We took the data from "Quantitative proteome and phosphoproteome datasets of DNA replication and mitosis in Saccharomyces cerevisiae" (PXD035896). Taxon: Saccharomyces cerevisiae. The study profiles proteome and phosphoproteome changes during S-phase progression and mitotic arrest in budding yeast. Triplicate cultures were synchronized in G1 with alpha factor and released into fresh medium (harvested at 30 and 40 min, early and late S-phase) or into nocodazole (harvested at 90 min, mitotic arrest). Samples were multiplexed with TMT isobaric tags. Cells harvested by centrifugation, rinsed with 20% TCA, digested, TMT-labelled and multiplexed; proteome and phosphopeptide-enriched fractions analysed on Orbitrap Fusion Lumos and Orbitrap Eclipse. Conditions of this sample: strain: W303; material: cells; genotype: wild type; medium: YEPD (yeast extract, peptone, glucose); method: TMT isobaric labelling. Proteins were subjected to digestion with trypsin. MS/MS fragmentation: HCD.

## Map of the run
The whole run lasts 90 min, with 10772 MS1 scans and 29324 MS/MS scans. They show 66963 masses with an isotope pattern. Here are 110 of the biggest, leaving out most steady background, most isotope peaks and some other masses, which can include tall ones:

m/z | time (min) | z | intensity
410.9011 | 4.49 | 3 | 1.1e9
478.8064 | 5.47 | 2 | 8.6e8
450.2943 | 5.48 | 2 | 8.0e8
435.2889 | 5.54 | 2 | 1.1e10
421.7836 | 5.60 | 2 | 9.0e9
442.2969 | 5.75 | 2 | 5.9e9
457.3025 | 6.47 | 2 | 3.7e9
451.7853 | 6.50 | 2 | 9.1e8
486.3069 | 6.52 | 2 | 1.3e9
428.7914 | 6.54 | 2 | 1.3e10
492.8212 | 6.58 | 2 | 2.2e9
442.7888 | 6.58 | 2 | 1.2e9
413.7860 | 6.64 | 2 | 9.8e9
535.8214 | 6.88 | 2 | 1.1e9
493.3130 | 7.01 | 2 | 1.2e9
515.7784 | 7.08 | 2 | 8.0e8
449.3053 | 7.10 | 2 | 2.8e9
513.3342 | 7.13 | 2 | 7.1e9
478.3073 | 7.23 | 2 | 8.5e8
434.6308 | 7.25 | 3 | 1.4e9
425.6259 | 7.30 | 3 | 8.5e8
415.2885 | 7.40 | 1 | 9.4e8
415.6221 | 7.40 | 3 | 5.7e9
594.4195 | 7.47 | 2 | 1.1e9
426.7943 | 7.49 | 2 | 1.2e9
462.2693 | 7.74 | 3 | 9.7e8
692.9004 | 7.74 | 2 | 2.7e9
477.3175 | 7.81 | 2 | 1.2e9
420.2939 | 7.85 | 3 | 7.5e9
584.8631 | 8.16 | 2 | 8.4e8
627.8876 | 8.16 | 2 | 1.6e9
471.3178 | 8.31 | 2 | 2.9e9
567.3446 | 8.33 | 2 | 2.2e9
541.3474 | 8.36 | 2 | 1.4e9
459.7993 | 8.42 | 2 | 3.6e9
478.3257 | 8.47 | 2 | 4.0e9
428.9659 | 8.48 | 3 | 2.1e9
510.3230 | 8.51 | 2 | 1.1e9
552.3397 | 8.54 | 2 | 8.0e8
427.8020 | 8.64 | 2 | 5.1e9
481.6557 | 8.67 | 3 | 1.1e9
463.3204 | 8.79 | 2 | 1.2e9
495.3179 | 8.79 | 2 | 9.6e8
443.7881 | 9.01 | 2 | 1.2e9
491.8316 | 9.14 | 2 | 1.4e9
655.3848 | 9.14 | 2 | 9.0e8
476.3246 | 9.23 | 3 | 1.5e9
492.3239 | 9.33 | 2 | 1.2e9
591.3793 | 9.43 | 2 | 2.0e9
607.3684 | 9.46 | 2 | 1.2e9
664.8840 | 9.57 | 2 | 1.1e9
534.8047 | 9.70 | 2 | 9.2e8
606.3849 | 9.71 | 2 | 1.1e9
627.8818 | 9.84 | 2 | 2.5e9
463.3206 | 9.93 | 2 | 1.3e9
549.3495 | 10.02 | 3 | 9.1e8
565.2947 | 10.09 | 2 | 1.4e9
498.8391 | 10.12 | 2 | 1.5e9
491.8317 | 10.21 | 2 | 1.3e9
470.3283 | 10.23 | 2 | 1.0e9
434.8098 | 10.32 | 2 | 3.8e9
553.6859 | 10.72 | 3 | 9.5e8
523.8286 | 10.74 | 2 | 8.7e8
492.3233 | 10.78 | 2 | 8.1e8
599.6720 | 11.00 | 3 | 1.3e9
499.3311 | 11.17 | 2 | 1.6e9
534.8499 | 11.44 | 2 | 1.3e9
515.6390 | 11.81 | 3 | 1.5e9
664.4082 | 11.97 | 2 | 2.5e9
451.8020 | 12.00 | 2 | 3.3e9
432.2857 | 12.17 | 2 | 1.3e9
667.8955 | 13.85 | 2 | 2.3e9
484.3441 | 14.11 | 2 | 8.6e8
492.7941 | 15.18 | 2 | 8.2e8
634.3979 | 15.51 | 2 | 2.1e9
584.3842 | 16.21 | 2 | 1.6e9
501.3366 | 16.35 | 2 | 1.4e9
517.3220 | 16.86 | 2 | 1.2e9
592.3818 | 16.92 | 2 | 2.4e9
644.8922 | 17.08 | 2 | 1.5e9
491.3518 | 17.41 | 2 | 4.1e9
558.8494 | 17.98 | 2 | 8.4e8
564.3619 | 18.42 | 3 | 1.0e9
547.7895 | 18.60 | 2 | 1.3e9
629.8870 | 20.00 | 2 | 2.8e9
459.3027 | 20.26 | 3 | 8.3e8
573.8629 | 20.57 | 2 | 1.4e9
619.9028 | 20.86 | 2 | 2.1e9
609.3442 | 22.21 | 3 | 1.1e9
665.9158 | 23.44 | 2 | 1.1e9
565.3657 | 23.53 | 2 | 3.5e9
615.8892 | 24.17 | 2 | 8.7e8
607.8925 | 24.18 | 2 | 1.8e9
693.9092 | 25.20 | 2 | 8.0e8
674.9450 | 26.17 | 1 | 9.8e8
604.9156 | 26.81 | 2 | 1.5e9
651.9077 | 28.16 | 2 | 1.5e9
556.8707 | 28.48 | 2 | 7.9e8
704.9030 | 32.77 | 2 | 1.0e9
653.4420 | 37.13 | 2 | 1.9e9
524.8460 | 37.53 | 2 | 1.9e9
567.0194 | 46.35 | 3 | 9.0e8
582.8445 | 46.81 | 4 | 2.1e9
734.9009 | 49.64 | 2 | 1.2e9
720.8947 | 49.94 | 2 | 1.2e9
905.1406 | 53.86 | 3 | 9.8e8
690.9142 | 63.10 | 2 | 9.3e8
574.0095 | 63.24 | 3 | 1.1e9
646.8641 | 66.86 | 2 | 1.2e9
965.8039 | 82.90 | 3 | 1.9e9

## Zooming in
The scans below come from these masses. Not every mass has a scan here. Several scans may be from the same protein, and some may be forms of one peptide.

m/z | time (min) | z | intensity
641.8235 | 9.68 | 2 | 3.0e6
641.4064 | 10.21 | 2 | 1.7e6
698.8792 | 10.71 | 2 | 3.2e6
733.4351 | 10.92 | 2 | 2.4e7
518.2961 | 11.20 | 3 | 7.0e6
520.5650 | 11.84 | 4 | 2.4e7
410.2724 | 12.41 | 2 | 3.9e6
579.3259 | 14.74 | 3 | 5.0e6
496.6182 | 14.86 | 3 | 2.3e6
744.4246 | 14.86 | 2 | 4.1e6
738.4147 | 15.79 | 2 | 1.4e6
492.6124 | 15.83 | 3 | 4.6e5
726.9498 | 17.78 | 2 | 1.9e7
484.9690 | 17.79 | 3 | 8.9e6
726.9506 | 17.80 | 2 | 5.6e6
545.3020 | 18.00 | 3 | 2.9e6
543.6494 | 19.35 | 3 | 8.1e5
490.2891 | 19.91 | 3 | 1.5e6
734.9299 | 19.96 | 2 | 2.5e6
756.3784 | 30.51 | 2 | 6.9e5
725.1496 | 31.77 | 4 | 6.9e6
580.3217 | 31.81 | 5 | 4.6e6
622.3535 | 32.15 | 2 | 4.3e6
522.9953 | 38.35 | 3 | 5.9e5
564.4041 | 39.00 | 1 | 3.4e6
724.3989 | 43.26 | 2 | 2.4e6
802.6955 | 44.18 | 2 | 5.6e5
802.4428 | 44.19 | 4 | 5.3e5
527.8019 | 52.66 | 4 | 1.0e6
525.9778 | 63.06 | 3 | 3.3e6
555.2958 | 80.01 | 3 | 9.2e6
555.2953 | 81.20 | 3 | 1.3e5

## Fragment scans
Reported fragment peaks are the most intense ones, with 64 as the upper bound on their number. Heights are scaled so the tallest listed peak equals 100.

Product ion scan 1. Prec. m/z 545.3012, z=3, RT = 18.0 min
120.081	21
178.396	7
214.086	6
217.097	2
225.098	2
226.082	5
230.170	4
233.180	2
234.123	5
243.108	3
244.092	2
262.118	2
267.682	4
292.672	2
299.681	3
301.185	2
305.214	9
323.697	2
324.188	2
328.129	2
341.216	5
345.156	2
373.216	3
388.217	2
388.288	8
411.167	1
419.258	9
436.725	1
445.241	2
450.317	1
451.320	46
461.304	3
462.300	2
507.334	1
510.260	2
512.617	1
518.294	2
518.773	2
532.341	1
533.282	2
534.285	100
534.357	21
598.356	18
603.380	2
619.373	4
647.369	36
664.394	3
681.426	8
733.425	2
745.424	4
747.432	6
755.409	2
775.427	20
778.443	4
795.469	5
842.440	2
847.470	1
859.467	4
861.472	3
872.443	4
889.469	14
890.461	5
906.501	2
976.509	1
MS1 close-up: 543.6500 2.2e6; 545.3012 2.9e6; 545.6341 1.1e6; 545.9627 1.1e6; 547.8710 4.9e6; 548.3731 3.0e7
Proposed sequence: [TMTpro]-NDLQNFM[Oxidation]K[TMTpro]
Confidence in the match: secure
Peaks accounted for:
120.081 F immonium
234.123 int(NF-CO)
243.108 int(QN)
262.118 int(NF)
267.682 y2-CH4SO(2+)
299.681 y2(2+)
305.214 cleaved tag
341.216 y3-CH4SO(2+)
373.216 y3(2+)
419.258 b1
451.320 y1
534.285 b2
534.357 y2-CH4SO
598.356 y2
619.373 a3
647.369 b3
681.426 y3-CH4SO
745.424 y3
747.432 a4
775.427 b4
795.469 y4-CH4SO
842.440 y4-NH3
859.467 y4
861.472 a5
872.443 b5-NH3
889.469 b5

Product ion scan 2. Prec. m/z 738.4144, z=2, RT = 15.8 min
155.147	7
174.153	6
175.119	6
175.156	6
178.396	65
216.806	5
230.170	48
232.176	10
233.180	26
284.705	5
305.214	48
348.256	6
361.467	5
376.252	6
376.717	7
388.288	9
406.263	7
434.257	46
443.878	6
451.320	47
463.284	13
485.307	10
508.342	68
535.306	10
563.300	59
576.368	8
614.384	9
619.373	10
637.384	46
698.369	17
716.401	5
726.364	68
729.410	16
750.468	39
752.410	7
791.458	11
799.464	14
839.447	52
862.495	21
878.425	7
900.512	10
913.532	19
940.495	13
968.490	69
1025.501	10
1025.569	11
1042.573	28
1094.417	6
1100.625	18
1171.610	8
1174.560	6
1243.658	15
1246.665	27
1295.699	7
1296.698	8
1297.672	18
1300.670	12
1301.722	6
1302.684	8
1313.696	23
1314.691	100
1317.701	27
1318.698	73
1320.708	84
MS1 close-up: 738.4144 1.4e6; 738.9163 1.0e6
Proposed sequence: [TMTpro]-EEYLEGK[TMTpro]
Confidence in the match: secure
Peaks accounted for:
305.214 cleaved tag
406.263 a1
434.257 b1
451.320 y1
508.342 y2
535.306 a2
563.300 b2
619.373 y3-H2O
637.384 y3
698.369 a3
726.364 b3
729.410 prec-H2O(2+)
750.468 y4
839.447 b4
913.532 y5
940.495 a5
968.490 b5
1042.573 y6

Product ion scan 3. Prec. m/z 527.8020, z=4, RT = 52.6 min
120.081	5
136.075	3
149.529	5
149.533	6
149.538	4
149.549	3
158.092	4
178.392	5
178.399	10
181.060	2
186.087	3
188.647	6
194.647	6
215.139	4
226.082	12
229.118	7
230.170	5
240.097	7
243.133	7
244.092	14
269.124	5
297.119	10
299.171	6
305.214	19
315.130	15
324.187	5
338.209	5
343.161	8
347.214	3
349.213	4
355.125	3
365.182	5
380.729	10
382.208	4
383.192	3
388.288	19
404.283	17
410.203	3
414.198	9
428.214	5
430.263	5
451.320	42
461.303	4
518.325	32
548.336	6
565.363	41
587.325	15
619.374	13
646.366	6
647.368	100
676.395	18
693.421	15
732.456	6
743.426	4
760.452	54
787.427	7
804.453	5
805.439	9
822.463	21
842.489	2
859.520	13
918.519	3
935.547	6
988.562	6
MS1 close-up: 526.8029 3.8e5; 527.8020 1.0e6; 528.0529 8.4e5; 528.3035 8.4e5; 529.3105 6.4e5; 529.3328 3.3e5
Proposed sequence: [TMTpro]-VNELVENALEQNK[TMTpro]
Confidence in the match: secure
Peaks accounted for:
158.092 int(NA-CO)
186.087 int(NA)
215.139 int(EL-CO)
226.082 int(NE-H2O)
229.118 int(VE)
243.133 int(EL)
244.092 int(NE)
297.119 int(ENA-H2O)
299.171 int(NAL)
305.214 cleaved tag
315.130 int(ENA)
343.161 int(VEN)
347.214 y3(2+)
404.283 b1
414.198 int(VENA)
428.214 int(ENAL)
451.320 y1
518.325 b2
548.336 y2-NH3
565.363 y2
619.374 a3
647.368 b3
676.395 y3-NH3
693.421 y3
732.456 a4
743.426 b4-NH3
760.452 b4
787.427 y11-NH3(2+)
804.453 y4-H2O
805.439 y4-NH3
822.463 y4
842.489 b5-NH3
859.520 b5
918.519 y5-NH3
935.547 y5
988.562 b6

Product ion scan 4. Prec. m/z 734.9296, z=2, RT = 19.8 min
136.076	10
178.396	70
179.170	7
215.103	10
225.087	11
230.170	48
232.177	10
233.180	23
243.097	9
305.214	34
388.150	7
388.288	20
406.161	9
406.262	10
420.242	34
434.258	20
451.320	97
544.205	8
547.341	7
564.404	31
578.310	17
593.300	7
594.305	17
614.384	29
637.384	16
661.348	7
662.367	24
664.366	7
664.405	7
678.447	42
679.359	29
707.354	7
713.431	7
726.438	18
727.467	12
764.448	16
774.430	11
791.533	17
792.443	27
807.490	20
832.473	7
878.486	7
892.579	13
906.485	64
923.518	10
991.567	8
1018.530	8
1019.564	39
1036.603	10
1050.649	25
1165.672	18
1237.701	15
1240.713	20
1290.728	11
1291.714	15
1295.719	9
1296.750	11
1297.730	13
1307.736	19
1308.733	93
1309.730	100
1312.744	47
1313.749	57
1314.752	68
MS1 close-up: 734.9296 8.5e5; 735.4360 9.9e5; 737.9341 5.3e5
Proposed sequence: [TMTpro]-EIDGLGEK[TMTpro]
Confidence in the match: probable
Peaks accounted for:
305.214 cleaved tag
406.262 a1
434.258 b1
451.320 y1
547.341 b2
637.384 y3
662.367 b3
807.490 y5
832.473 b5
1018.530 b7

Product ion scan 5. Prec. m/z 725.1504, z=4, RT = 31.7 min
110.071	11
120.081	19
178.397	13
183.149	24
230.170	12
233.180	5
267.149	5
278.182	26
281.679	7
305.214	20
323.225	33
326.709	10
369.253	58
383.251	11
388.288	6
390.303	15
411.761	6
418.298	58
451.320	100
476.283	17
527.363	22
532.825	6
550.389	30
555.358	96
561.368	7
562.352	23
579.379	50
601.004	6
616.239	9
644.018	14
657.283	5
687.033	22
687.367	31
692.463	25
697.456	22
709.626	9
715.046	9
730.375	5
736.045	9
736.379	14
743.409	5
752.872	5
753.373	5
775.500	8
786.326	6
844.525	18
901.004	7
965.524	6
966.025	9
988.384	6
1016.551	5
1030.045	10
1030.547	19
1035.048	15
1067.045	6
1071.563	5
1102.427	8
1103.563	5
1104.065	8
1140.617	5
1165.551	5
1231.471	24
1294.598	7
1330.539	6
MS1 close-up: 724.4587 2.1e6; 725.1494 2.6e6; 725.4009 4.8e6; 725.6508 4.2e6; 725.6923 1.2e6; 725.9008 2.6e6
Proposed sequence: [TMTpro]-GNHK[TMTpro]QDEVSTEELGNVTK[TMTpro]
Confidence in the match: probable
Peaks accounted for:
110.071 H immonium
383.251 y4(2+)
411.761 y5(2+)
451.320 y1
476.283 b2
532.825 y7(2+)
1030.045 b13-NH3(2+)
1030.547 b13-NH3(2+) iso1
1067.045 b14(2+)

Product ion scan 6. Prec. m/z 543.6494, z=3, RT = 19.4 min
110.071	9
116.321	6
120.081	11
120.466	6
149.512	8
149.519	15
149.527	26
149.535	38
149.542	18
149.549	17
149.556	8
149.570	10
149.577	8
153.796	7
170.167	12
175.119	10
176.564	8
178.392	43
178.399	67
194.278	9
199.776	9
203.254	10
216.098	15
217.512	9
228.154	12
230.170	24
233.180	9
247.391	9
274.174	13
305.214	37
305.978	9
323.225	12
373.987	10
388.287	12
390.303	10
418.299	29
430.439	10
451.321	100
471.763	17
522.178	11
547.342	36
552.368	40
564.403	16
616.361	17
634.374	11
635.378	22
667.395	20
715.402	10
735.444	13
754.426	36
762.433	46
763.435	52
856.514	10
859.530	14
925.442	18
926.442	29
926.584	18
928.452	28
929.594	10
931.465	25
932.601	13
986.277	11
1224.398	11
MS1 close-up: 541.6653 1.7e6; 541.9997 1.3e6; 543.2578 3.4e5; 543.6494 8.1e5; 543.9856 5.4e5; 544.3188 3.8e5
Proposed sequence: [TMTpro]-LESQLSDTK[TMTpro]
Confidence in the match: secure
Peaks accounted for:
305.214 cleaved tag
390.303 a1
418.299 b1
451.321 y1
547.342 b2
552.368 y2
616.361 b3-H2O
634.374 b3
667.395 y3
754.426 y4
762.433 b4

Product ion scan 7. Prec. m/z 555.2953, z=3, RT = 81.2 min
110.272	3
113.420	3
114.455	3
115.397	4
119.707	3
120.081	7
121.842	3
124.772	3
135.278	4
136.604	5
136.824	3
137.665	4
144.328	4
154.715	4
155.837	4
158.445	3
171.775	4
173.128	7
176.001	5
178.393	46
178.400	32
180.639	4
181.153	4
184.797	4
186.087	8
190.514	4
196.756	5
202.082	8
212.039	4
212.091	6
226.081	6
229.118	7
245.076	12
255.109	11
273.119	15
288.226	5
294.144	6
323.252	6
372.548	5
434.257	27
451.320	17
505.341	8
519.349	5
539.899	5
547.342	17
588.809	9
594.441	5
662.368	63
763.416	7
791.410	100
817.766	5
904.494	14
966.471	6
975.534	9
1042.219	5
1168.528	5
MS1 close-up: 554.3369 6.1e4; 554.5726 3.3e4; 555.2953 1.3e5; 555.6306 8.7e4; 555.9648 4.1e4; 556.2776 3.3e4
Proposed sequence: [TMTpro]-ELDEIANSLENL
Confidence in the match: secure
Peaks accounted for:
186.087 int(AN)
202.082 int(NS)
229.118 y2-NH3
245.076 int(DE)
255.109 int(ANS-H2O)
273.119 int(ANS)
434.257 b1
519.349 a2
547.342 b2
662.368 b3
763.416 a4
791.410 b4
904.494 b5
975.534 b6

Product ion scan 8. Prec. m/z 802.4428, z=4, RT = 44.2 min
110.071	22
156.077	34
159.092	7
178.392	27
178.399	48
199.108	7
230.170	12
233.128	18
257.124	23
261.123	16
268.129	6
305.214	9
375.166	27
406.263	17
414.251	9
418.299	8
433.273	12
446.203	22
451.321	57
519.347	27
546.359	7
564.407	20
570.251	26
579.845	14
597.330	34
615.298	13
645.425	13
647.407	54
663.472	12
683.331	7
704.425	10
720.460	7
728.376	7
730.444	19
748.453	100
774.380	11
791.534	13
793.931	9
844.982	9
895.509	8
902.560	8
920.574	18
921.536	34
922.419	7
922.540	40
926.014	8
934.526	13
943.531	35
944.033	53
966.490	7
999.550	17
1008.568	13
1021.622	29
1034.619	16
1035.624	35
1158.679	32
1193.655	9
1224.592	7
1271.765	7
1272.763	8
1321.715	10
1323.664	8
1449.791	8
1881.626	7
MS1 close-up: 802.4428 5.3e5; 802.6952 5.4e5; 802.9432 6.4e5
Proposed sequence: [TMTpro]-TLQTPYNAQPTSSLEIHTEQVIK[TMTpro]
Confidence in the match: secure
Peaks accounted for:
110.071 H immonium
199.108 int(TP)
233.128 int(PY-CO)
261.123 int(PY)
305.214 cleaved tag
375.166 int(PYN)
406.263 b1
446.203 int(PYNA)
451.321 y1
519.347 b2
564.407 y2
579.845 y7(2+)
615.298 int(PTSSLE)
647.407 b3
663.472 y3
720.460 a4
730.444 b4-H2O
748.453 b4
791.534 y4
902.560 y5-H2O
920.574 y5
934.526 y14-H2O(2+)
943.531 y14(2+)
944.033 y14(2+) iso1
1008.568 b6
1021.622 y6
1158.679 y7
1193.655 b8
1271.765 y8
1272.763 y8 iso1
1321.715 b9

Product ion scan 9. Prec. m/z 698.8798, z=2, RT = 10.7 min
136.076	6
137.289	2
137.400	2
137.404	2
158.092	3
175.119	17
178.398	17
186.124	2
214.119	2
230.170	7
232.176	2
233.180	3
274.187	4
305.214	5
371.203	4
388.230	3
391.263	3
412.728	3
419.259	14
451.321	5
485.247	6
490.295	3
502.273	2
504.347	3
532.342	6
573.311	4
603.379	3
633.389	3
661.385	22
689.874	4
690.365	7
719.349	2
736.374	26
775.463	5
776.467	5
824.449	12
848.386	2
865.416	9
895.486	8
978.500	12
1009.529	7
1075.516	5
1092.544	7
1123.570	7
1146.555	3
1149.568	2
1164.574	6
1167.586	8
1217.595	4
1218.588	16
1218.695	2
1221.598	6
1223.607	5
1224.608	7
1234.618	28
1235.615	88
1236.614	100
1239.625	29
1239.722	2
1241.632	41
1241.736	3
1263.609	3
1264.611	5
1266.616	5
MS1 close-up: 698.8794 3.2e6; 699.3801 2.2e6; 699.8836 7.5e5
Proposed sequence: [TMTpro]-NIEYANNVR
Confidence in the match: secure
Peaks accounted for:
136.076 Y immonium
158.092 y1-NH3
175.119 y1
274.187 y2
305.214 cleaved tag
371.203 y3-NH3
388.230 y3
391.263 a1
419.259 b1
485.247 y4-NH3
502.273 y4
504.347 a2
532.342 b2
573.311 y5
633.389 a3
661.385 b3
689.874 prec-H2O(2+)
690.365 prec-NH3(2+)
719.349 y6-NH3
736.374 y6
824.449 b4
848.386 y7-NH3
865.416 y7
895.486 b5
978.500 y8
1009.529 b6
1123.570 b7

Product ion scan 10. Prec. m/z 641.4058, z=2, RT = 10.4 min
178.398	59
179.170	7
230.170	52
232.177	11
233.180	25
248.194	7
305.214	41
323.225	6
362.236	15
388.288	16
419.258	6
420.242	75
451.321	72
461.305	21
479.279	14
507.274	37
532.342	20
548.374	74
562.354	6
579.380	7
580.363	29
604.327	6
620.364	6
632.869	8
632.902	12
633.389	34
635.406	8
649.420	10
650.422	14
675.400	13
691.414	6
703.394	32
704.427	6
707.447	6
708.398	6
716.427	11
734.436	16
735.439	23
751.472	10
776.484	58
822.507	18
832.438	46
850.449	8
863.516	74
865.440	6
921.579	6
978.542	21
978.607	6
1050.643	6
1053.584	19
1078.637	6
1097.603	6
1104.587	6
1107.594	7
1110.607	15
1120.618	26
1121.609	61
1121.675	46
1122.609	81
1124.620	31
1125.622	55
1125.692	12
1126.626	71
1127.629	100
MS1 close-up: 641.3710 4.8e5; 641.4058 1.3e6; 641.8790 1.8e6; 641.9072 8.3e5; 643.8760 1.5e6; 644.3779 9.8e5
Proposed sequence: [TMTpro]-GVATTPK[TMTpro]
Confidence in the match: secure
Peaks accounted for:
305.214 cleaved tag
362.236 b1
451.321 y1
461.305 b2
532.342 b3
548.374 y2
633.389 b4
649.420 y3
716.427 b5-H2O
734.436 b5

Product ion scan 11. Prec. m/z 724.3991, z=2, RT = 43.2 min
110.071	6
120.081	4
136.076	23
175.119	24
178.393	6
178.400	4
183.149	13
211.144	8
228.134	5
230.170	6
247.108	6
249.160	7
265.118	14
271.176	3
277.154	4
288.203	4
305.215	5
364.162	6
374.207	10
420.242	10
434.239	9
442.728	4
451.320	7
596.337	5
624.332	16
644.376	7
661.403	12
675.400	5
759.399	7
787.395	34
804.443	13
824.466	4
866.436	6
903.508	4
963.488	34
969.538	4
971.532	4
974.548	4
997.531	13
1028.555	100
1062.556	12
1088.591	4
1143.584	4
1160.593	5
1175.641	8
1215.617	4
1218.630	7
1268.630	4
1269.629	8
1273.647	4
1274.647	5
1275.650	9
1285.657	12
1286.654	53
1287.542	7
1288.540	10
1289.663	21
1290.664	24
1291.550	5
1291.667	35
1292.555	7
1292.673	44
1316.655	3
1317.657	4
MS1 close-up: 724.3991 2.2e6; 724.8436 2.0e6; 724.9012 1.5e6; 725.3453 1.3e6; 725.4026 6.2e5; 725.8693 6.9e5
Proposed sequence: [TMTpro]-DGFYPIYIR
Confidence in the match: secure
Peaks accounted for:
120.081 F immonium
136.076 Y immonium
175.119 y1
271.176 y2-NH3
288.203 y2
305.215 cleaved tag
374.207 int(YPI)
420.242 b1
434.239 y3-NH3
596.337 a3
624.332 b3
644.376 y5-NH3
661.403 y5
759.399 a4
787.395 b4
824.466 y6
866.436 b5-H2O
969.538 a6
971.532 y7
997.531 b6
1028.555 y8
1160.593 b7

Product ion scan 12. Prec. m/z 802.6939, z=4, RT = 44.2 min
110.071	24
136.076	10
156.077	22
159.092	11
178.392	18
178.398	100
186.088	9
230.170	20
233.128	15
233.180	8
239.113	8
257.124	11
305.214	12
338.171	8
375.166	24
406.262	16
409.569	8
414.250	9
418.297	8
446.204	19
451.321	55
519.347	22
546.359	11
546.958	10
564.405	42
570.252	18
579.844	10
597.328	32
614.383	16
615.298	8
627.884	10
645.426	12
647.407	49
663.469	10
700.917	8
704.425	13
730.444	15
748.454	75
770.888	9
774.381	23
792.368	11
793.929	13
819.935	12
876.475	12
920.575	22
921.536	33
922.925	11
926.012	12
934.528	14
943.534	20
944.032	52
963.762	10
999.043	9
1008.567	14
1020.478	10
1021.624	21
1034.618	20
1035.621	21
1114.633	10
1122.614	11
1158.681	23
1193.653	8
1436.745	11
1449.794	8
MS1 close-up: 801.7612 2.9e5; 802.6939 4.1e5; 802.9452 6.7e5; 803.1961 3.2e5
Proposed sequence: [TMTpro]-TLQTPYNAQPTSSLEIHTEQVIK[TMTpro] picked at isotope +1
Confidence in the match: secure
Peaks accounted for:
110.071 H immonium
136.076 Y immonium
186.088 int(NA)
239.113 int(HT)
305.214 cleaved tag
375.166 int(PYN)
406.262 b1
446.204 int(PYNA)
451.321 y1
519.347 b2
564.405 y2
579.844 y7(2+)
615.298 int(PTSSLE)
647.407 b3
663.469 y3
730.444 b4-H2O
748.454 b4
920.575 y5
934.528 y14-H2O(2+)
943.534 y14(2+)
944.032 y14(2+) iso1
999.043 y15-NH3(2+)
1008.567 b6
1021.624 y6
1122.614 b7
1158.681 y7
1193.653 b8

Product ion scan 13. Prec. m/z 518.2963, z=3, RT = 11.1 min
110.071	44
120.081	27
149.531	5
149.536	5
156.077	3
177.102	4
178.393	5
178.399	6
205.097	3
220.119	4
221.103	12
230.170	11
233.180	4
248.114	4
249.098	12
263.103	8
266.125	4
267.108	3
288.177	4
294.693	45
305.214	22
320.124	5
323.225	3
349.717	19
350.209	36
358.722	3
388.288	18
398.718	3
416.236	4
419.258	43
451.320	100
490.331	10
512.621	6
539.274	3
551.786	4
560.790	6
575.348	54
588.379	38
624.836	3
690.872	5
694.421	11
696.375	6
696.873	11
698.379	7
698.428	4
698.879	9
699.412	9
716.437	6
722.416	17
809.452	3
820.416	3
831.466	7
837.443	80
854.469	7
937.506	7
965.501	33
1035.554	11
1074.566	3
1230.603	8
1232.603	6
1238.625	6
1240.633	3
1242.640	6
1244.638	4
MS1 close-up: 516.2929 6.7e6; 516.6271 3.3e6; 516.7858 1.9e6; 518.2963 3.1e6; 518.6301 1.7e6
Proposed sequence: [TMTpro]-NVGFDQHK[TMTpro]
Confidence in the match: secure
Peaks accounted for:
110.071 H immonium
120.081 F immonium
177.102 int(GF-CO)
205.097 int(GF)
263.103 int(FD)
266.125 int(QH)
294.693 y2(2+)
305.214 cleaved tag
320.124 int(GFD)
350.209 y3-NH3(2+)
358.722 y3(2+)
416.236 y4(2+)
419.258 b1
451.320 y1
490.331 a2
512.621 prec-NH3(3+)
551.786 b7(2+)
575.348 b3
588.379 y2
694.421 a4
698.428 y3-H2O
699.412 y3-NH3
716.437 y3
722.416 b4
809.452 a5
820.416 b5-NH3
831.466 y4
837.443 b5
937.506 a6
965.501 b6
1035.554 y6

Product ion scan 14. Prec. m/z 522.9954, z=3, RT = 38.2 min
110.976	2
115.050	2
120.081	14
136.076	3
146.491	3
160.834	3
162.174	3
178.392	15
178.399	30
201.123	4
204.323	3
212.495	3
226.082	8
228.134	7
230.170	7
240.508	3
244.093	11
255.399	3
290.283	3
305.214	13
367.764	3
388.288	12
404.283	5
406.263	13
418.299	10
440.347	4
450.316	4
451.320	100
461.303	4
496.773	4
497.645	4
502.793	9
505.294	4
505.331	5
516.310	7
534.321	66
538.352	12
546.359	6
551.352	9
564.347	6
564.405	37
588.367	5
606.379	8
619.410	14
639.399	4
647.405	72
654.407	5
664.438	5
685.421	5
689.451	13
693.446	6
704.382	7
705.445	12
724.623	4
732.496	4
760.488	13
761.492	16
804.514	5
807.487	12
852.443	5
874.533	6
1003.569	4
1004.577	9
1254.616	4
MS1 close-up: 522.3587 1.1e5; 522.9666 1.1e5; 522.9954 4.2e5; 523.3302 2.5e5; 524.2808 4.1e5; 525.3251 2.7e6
Proposed sequence: [TMTpro]-TQLLNEIK[TMTpro]
Confidence in the match: secure
Peaks accounted for:
226.082 int(NE-H2O)
228.134 int(LN)
244.093 int(NE)
305.214 cleaved tag
406.263 b1
451.320 y1
516.310 b2-H2O
534.321 b2
564.405 y2
619.410 a3
647.405 b3
693.446 y3
732.496 a4
760.488 b4
807.487 y4
874.533 b5
1003.569 b6

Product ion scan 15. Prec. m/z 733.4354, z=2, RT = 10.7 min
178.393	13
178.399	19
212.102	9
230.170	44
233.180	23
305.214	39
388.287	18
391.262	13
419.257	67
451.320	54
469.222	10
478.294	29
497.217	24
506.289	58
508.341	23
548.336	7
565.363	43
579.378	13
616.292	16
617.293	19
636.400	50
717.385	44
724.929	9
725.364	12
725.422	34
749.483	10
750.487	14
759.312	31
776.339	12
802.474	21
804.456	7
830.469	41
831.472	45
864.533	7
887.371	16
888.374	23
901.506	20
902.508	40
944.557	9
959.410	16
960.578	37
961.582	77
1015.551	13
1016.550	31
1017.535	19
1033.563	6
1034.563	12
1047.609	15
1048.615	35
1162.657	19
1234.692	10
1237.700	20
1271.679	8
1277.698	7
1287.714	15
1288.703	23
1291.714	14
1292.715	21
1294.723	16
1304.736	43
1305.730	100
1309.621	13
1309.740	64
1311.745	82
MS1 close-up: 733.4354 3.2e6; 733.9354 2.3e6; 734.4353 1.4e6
Proposed sequence: [TMTpro]-NSPNIANK[TMTpro]
Confidence in the match: secure
Peaks accounted for:
305.214 cleaved tag
391.262 a1
419.257 b1
451.320 y1
478.294 a2
506.289 b2
548.336 y2-NH3
565.363 y2
636.400 y3
717.385 b4
749.483 y4
802.474 a5
830.469 b5
901.506 b6
960.578 y6
1015.551 b7
1047.609 y7

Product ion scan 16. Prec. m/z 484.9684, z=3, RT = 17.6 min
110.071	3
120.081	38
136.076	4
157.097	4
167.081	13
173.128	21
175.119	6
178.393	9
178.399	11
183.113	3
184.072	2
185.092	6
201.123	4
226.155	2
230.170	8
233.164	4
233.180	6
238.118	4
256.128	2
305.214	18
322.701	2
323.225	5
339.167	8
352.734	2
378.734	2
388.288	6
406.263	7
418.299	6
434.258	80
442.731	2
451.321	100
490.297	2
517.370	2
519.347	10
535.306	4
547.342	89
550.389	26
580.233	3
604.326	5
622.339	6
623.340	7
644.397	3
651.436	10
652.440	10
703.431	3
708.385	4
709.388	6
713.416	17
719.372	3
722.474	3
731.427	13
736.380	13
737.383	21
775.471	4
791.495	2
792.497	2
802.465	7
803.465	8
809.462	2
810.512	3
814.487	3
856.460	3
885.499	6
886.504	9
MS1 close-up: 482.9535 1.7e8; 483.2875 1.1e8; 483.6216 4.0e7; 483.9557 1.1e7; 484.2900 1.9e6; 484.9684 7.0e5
Proposed sequence: [TMTpro]-EIPSATVK[TMTpro]
Confidence in the match: secure
Peaks accounted for:
157.097 int(PS-CO)
167.081 int(PS-H2O)
173.128 int(TV-CO)
183.113 int(TV-H2O)
185.092 int(PS)
201.123 int(TV)
238.118 int(PSA-H2O)
256.128 int(PSA)
305.214 cleaved tag
352.734 y4-H2O(2+)
406.263 a1
434.258 b1
451.321 y1
519.347 a2
547.342 b2
550.389 y2
644.397 b3
651.436 y3
703.431 a4
713.416 b4-H2O
722.474 y4
731.427 b4
791.495 y5-H2O
802.465 b5
885.499 b6-H2O

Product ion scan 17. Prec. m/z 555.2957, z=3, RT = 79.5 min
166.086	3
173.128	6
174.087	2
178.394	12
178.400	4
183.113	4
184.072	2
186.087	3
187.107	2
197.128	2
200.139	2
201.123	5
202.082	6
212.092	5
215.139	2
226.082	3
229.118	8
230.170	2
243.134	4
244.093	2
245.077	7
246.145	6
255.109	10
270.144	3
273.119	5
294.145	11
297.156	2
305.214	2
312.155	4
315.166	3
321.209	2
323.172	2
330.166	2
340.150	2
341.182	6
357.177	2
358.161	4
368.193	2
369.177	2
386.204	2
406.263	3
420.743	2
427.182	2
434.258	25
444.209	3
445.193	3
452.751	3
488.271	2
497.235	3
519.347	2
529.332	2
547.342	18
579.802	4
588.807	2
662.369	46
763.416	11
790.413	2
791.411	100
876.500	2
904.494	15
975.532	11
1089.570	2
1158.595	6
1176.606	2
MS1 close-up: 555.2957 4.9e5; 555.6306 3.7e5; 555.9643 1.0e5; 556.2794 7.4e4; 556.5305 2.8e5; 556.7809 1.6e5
Same precursor as scan 7, but 2 min earlier. Shared peaks include scan 7's b1, b2, b3, b4, b5 and b6.
Proposed sequence: [TMTpro]-ELDEIANSLENL
Confidence in the match: secure
Peaks accounted for:
173.128 int(SL-CO)
174.087 int(NS-CO)
183.113 int(SL-H2O)
184.072 int(NS-H2O)
186.087 int(AN)
201.123 int(SL)
202.082 int(NS)
215.139 int(EI-CO)
226.082 int(EN-H2O)
229.118 y2-NH3
243.134 int(EI)
244.093 int(EN)
245.077 int(DE)
246.145 y2
255.109 int(ANS-H2O)
273.119 int(ANS)
297.156 int(NSL-H2O)
305.214 cleaved tag
312.155 int(SLE-H2O)
315.166 int(NSL)
330.166 int(SLE)
357.177 y3-H2O
358.161 y3-NH3
386.204 int(IANS)
406.263 a1
434.258 b1
444.209 int(NSLE)
488.271 y4
519.347 a2
529.332 b2-H2O
547.342 b2
662.369 b3
763.416 a4
791.411 b4
876.500 a5
904.494 b5
975.532 b6
1089.570 b7
1158.595 b8-H2O
1176.606 b8

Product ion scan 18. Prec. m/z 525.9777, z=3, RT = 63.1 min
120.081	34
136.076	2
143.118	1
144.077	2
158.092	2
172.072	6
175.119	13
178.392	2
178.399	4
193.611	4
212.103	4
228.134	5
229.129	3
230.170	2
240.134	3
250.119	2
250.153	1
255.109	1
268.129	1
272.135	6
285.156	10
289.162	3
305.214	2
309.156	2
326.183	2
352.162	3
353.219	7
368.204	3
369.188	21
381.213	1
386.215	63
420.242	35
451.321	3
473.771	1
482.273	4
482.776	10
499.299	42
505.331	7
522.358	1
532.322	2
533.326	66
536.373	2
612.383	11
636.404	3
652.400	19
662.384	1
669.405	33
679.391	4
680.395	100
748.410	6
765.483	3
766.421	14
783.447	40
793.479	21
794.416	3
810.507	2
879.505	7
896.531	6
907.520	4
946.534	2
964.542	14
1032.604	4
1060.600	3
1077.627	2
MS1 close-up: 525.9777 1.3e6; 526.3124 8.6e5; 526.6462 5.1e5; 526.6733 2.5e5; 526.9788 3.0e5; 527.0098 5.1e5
Proposed sequence: [TMTpro]-DLFLNGLLPNR
Confidence in the match: secure
Peaks accounted for:
120.081 F immonium
144.077 int(NG-CO)
158.092 y1-NH3
172.072 int(NG)
175.119 y1
193.611 y3(2+)
212.103 int(PN)
228.134 int(LN)
250.153 y4(2+)
272.135 y2-NH3
285.156 int(LNG)
289.162 y2
305.214 cleaved tag
368.204 y3-H2O
369.188 y3-NH3
386.215 y3
420.242 b1
482.273 y4-NH3
499.299 y4
505.331 a2
533.326 b2
612.383 y5
652.400 a3
662.384 b3-H2O
669.405 y6
680.395 b3
765.483 a4
766.421 y7-NH3
783.447 y7
793.479 b4
879.505 y8-NH3
896.531 y8
907.520 b5
946.534 b6-H2O
964.542 b6
1060.600 b7-NH3
1077.627 b7

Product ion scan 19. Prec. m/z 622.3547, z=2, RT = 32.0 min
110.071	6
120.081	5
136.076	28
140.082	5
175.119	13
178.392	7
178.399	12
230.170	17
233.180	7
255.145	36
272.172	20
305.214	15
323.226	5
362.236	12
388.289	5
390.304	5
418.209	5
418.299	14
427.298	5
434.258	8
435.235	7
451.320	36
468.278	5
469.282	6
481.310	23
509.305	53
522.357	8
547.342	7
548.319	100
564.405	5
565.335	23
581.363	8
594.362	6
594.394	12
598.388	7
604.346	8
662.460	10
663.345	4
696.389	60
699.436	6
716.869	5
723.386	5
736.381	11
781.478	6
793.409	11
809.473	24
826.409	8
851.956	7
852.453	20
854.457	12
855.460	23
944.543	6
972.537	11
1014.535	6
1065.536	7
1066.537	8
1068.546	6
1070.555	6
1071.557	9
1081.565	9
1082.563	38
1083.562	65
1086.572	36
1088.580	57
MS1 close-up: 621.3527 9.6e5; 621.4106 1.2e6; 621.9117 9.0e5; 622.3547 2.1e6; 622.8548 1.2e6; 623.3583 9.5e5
Proposed sequence: [TMTpro]-LYDLYPR
Confidence in the match: favoured
Could also be: [TMTpro]-LYDIYPR (outside chance)
Leucine and isoleucine cannot be told apart here.
Peaks accounted for under the best match:
136.076 Y immonium
175.119 y1
255.145 y2-NH3
272.172 y2
305.214 cleaved tag
390.304 a1
418.209 y3-NH3
418.299 b1
435.235 y3
548.319 y4
581.363 b2
663.345 y5
696.389 b3
781.478 a4
809.473 b4
826.409 y6
944.543 a5
972.537 b5

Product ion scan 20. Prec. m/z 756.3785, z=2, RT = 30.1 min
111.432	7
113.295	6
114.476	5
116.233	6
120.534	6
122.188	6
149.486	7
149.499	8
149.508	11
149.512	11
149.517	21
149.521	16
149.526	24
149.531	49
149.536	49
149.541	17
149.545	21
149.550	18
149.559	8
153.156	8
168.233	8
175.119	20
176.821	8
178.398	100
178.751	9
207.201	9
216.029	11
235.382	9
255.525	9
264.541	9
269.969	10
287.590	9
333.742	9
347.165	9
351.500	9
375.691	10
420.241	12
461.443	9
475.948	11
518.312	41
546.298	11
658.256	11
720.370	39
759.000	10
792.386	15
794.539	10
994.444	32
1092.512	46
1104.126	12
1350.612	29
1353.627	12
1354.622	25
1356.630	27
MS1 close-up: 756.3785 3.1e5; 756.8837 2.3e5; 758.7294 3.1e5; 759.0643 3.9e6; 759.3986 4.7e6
Proposed sequence: [TMTpro]-DWADSDMVIR
Confidence in the match: probable
Peaks accounted for:
175.119 y1
420.241 b1
518.312 y4
720.370 y6
792.386 b4
994.444 b6
1092.512 y9

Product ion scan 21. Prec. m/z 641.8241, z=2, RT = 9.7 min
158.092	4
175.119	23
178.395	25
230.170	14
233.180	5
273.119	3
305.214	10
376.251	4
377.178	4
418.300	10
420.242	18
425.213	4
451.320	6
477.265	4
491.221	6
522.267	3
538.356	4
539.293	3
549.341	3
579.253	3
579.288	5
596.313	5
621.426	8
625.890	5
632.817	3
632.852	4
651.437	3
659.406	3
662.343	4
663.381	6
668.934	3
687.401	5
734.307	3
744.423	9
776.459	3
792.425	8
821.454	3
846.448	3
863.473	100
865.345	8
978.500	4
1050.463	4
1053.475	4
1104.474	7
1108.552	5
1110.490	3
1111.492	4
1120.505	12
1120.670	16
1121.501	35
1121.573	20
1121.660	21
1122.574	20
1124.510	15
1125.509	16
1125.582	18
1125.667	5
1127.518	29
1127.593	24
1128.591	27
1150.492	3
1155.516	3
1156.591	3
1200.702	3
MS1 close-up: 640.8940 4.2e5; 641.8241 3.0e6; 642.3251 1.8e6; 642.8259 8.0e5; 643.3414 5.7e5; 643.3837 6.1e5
Proposed sequence: [TMTpro]-LMNENSDR
Confidence in the match: probable
Peaks accounted for:
158.092 y1-NH3
175.119 y1
273.119 y2-NH3
305.214 cleaved tag
377.178 y3
418.300 b1
491.221 y4
549.341 b2
632.817 prec-H2O(2+)
663.381 b3
734.307 y6
792.425 b4
865.345 y7

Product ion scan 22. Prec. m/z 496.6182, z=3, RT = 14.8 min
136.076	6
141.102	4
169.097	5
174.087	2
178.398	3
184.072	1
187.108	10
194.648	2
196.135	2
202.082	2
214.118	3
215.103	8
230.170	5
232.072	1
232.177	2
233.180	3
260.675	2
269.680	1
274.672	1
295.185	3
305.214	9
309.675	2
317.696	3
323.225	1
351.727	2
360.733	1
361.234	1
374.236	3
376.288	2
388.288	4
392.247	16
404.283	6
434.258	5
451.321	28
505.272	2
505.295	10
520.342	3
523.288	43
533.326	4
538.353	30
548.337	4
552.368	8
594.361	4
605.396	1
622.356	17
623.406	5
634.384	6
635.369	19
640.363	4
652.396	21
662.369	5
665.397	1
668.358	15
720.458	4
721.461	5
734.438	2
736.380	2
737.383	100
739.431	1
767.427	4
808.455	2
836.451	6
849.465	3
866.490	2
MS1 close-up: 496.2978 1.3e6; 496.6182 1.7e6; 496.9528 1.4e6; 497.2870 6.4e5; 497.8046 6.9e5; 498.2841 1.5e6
Proposed sequence: [TMTpro]-SMVDVNSK[TMTpro]
Confidence in the match: secure
Peaks accounted for:
174.087 int(NS-CO)
184.072 int(NS-H2O)
187.108 int(VD-CO)
202.082 int(NS)
214.118 int(VN)
215.103 int(VD)
260.675 y2-H2O(2+)
269.680 y2(2+)
305.214 cleaved tag
317.696 y3-H2O(2+)
392.247 b1
451.321 y1
505.272 b2-H2O
520.342 y2-H2O
523.288 b2
538.353 y2
594.361 a3
622.356 b3
634.384 y3-H2O
635.369 y3-NH3
652.396 y3
734.438 y4-NH3
737.383 b4
808.455 a5
836.451 b5
849.465 y5-NH3
866.490 y5

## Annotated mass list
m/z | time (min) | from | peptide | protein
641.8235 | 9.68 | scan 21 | [TMTpro]-LMNENSDR | BRE5
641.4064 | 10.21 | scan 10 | [TMTpro]-GVATTPK[TMTpro] | EDE1
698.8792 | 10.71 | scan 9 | [TMTpro]-NIEYANNVR | EDE1
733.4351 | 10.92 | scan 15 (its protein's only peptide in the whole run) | [TMTpro]-NSPNIANK[TMTpro] | ACP1 (rests on one peptide)
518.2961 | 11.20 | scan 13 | [TMTpro]-NVGFDQHK[TMTpro] | MAK21
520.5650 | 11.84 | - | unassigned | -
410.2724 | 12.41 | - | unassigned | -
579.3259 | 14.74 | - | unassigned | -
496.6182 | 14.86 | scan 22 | [TMTpro]-SMVDVNSK[TMTpro] | EDE1
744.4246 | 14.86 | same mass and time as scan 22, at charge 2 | [TMTpro]-SMVDVNSK[TMTpro] | EDE1
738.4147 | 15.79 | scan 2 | [TMTpro]-EEYLEGK[TMTpro] | HTS1
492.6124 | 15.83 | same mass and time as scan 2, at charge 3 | [TMTpro]-EEYLEGK[TMTpro] | HTS1
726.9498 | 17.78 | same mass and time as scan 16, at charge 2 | [TMTpro]-EIPSATVK[TMTpro] | EDE1
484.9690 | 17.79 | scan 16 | [TMTpro]-EIPSATVK[TMTpro] | EDE1
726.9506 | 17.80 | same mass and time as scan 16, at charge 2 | [TMTpro]-EIPSATVK[TMTpro] | EDE1
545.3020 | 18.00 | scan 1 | [TMTpro]-NDLQNFM[Oxidation]K[TMTpro] | MAK21
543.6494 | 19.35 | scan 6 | [TMTpro]-LESQLSDTK[TMTpro] | TPM2
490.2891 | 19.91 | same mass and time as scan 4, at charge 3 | [TMTpro]-EIDGLGEK[TMTpro] | EDE1
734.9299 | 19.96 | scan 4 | [TMTpro]-EIDGLGEK[TMTpro] | EDE1
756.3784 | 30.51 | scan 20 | [TMTpro]-DWADSDMVIR | HTS1
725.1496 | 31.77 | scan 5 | [TMTpro]-GNHK[TMTpro]QDEVSTEELGNVTK[TMTpro] | BRE5
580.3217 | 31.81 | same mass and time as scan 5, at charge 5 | [TMTpro]-GNHK[TMTpro]QDEVSTEELGNVTK[TMTpro] | BRE5
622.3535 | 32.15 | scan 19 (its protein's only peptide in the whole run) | [TMTpro]-LYDLYPR (I or L uncertain) | STE2 (or a close relative) (rests on one peptide)
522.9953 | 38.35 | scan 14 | [TMTpro]-TQLLNEIK[TMTpro] | KRI1
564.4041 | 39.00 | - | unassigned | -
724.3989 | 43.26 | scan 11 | [TMTpro]-DGFYPIYIR | BRE5
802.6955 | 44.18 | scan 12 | [TMTpro]-TLQTPYNAQPTSSLEIHTEQVIK[TMTpro] picked at isotope +1 | EDE1
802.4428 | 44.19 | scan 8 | [TMTpro]-TLQTPYNAQPTSSLEIHTEQVIK[TMTpro] | EDE1
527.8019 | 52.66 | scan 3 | [TMTpro]-VNELVENALEQNK[TMTpro] | KRI1
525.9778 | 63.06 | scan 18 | [TMTpro]-DLFLNGLLPNR | MAK21
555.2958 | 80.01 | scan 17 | [TMTpro]-ELDEIANSLENL | TPM2
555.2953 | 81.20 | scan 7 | [TMTpro]-ELDEIANSLENL | TPM2

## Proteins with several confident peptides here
- Scans 1, 13 and 18: 3 peptides of Ribosome biogenesis protein MAK21 (MAK21, Q12176). These scans cover residues 99-114 and 329-339 of its 1025 residues.
- Scans 2 and 20: 2 peptides of Histidine--tRNA ligase, mitochondrial (HTS1, P07263). These scans cover residues 63-72 and 491-497 of its 546 residues.
- Scans 3 and 14: 2 peptides of Protein KRI1 (KRI1, P42846). These scans cover residues 166-173 and 440-452 of its 591 residues.
- Scans 4, 8, 9, 10, 12, 16 and 22: 6 peptides of EH domain-containing and endocytosis protein 1 (EDE1, P34216). These scans cover residues 744-751, 766-773, 865-873, 1142-1172 and 1336-1342 of its 1381 residues.
- Scans 5, 11 and 21: 3 peptides of UBP3-associated protein BRE5 (BRE5, P53741). These scans cover residues 244-261, 356-363 and 415-423 of its 515 residues.
- Scans 6, 7 and 17: 2 peptides of Tropomyosin-2 (TPM2, P40414). These scans cover residues 60-68 and 150-161 of its 161 residues.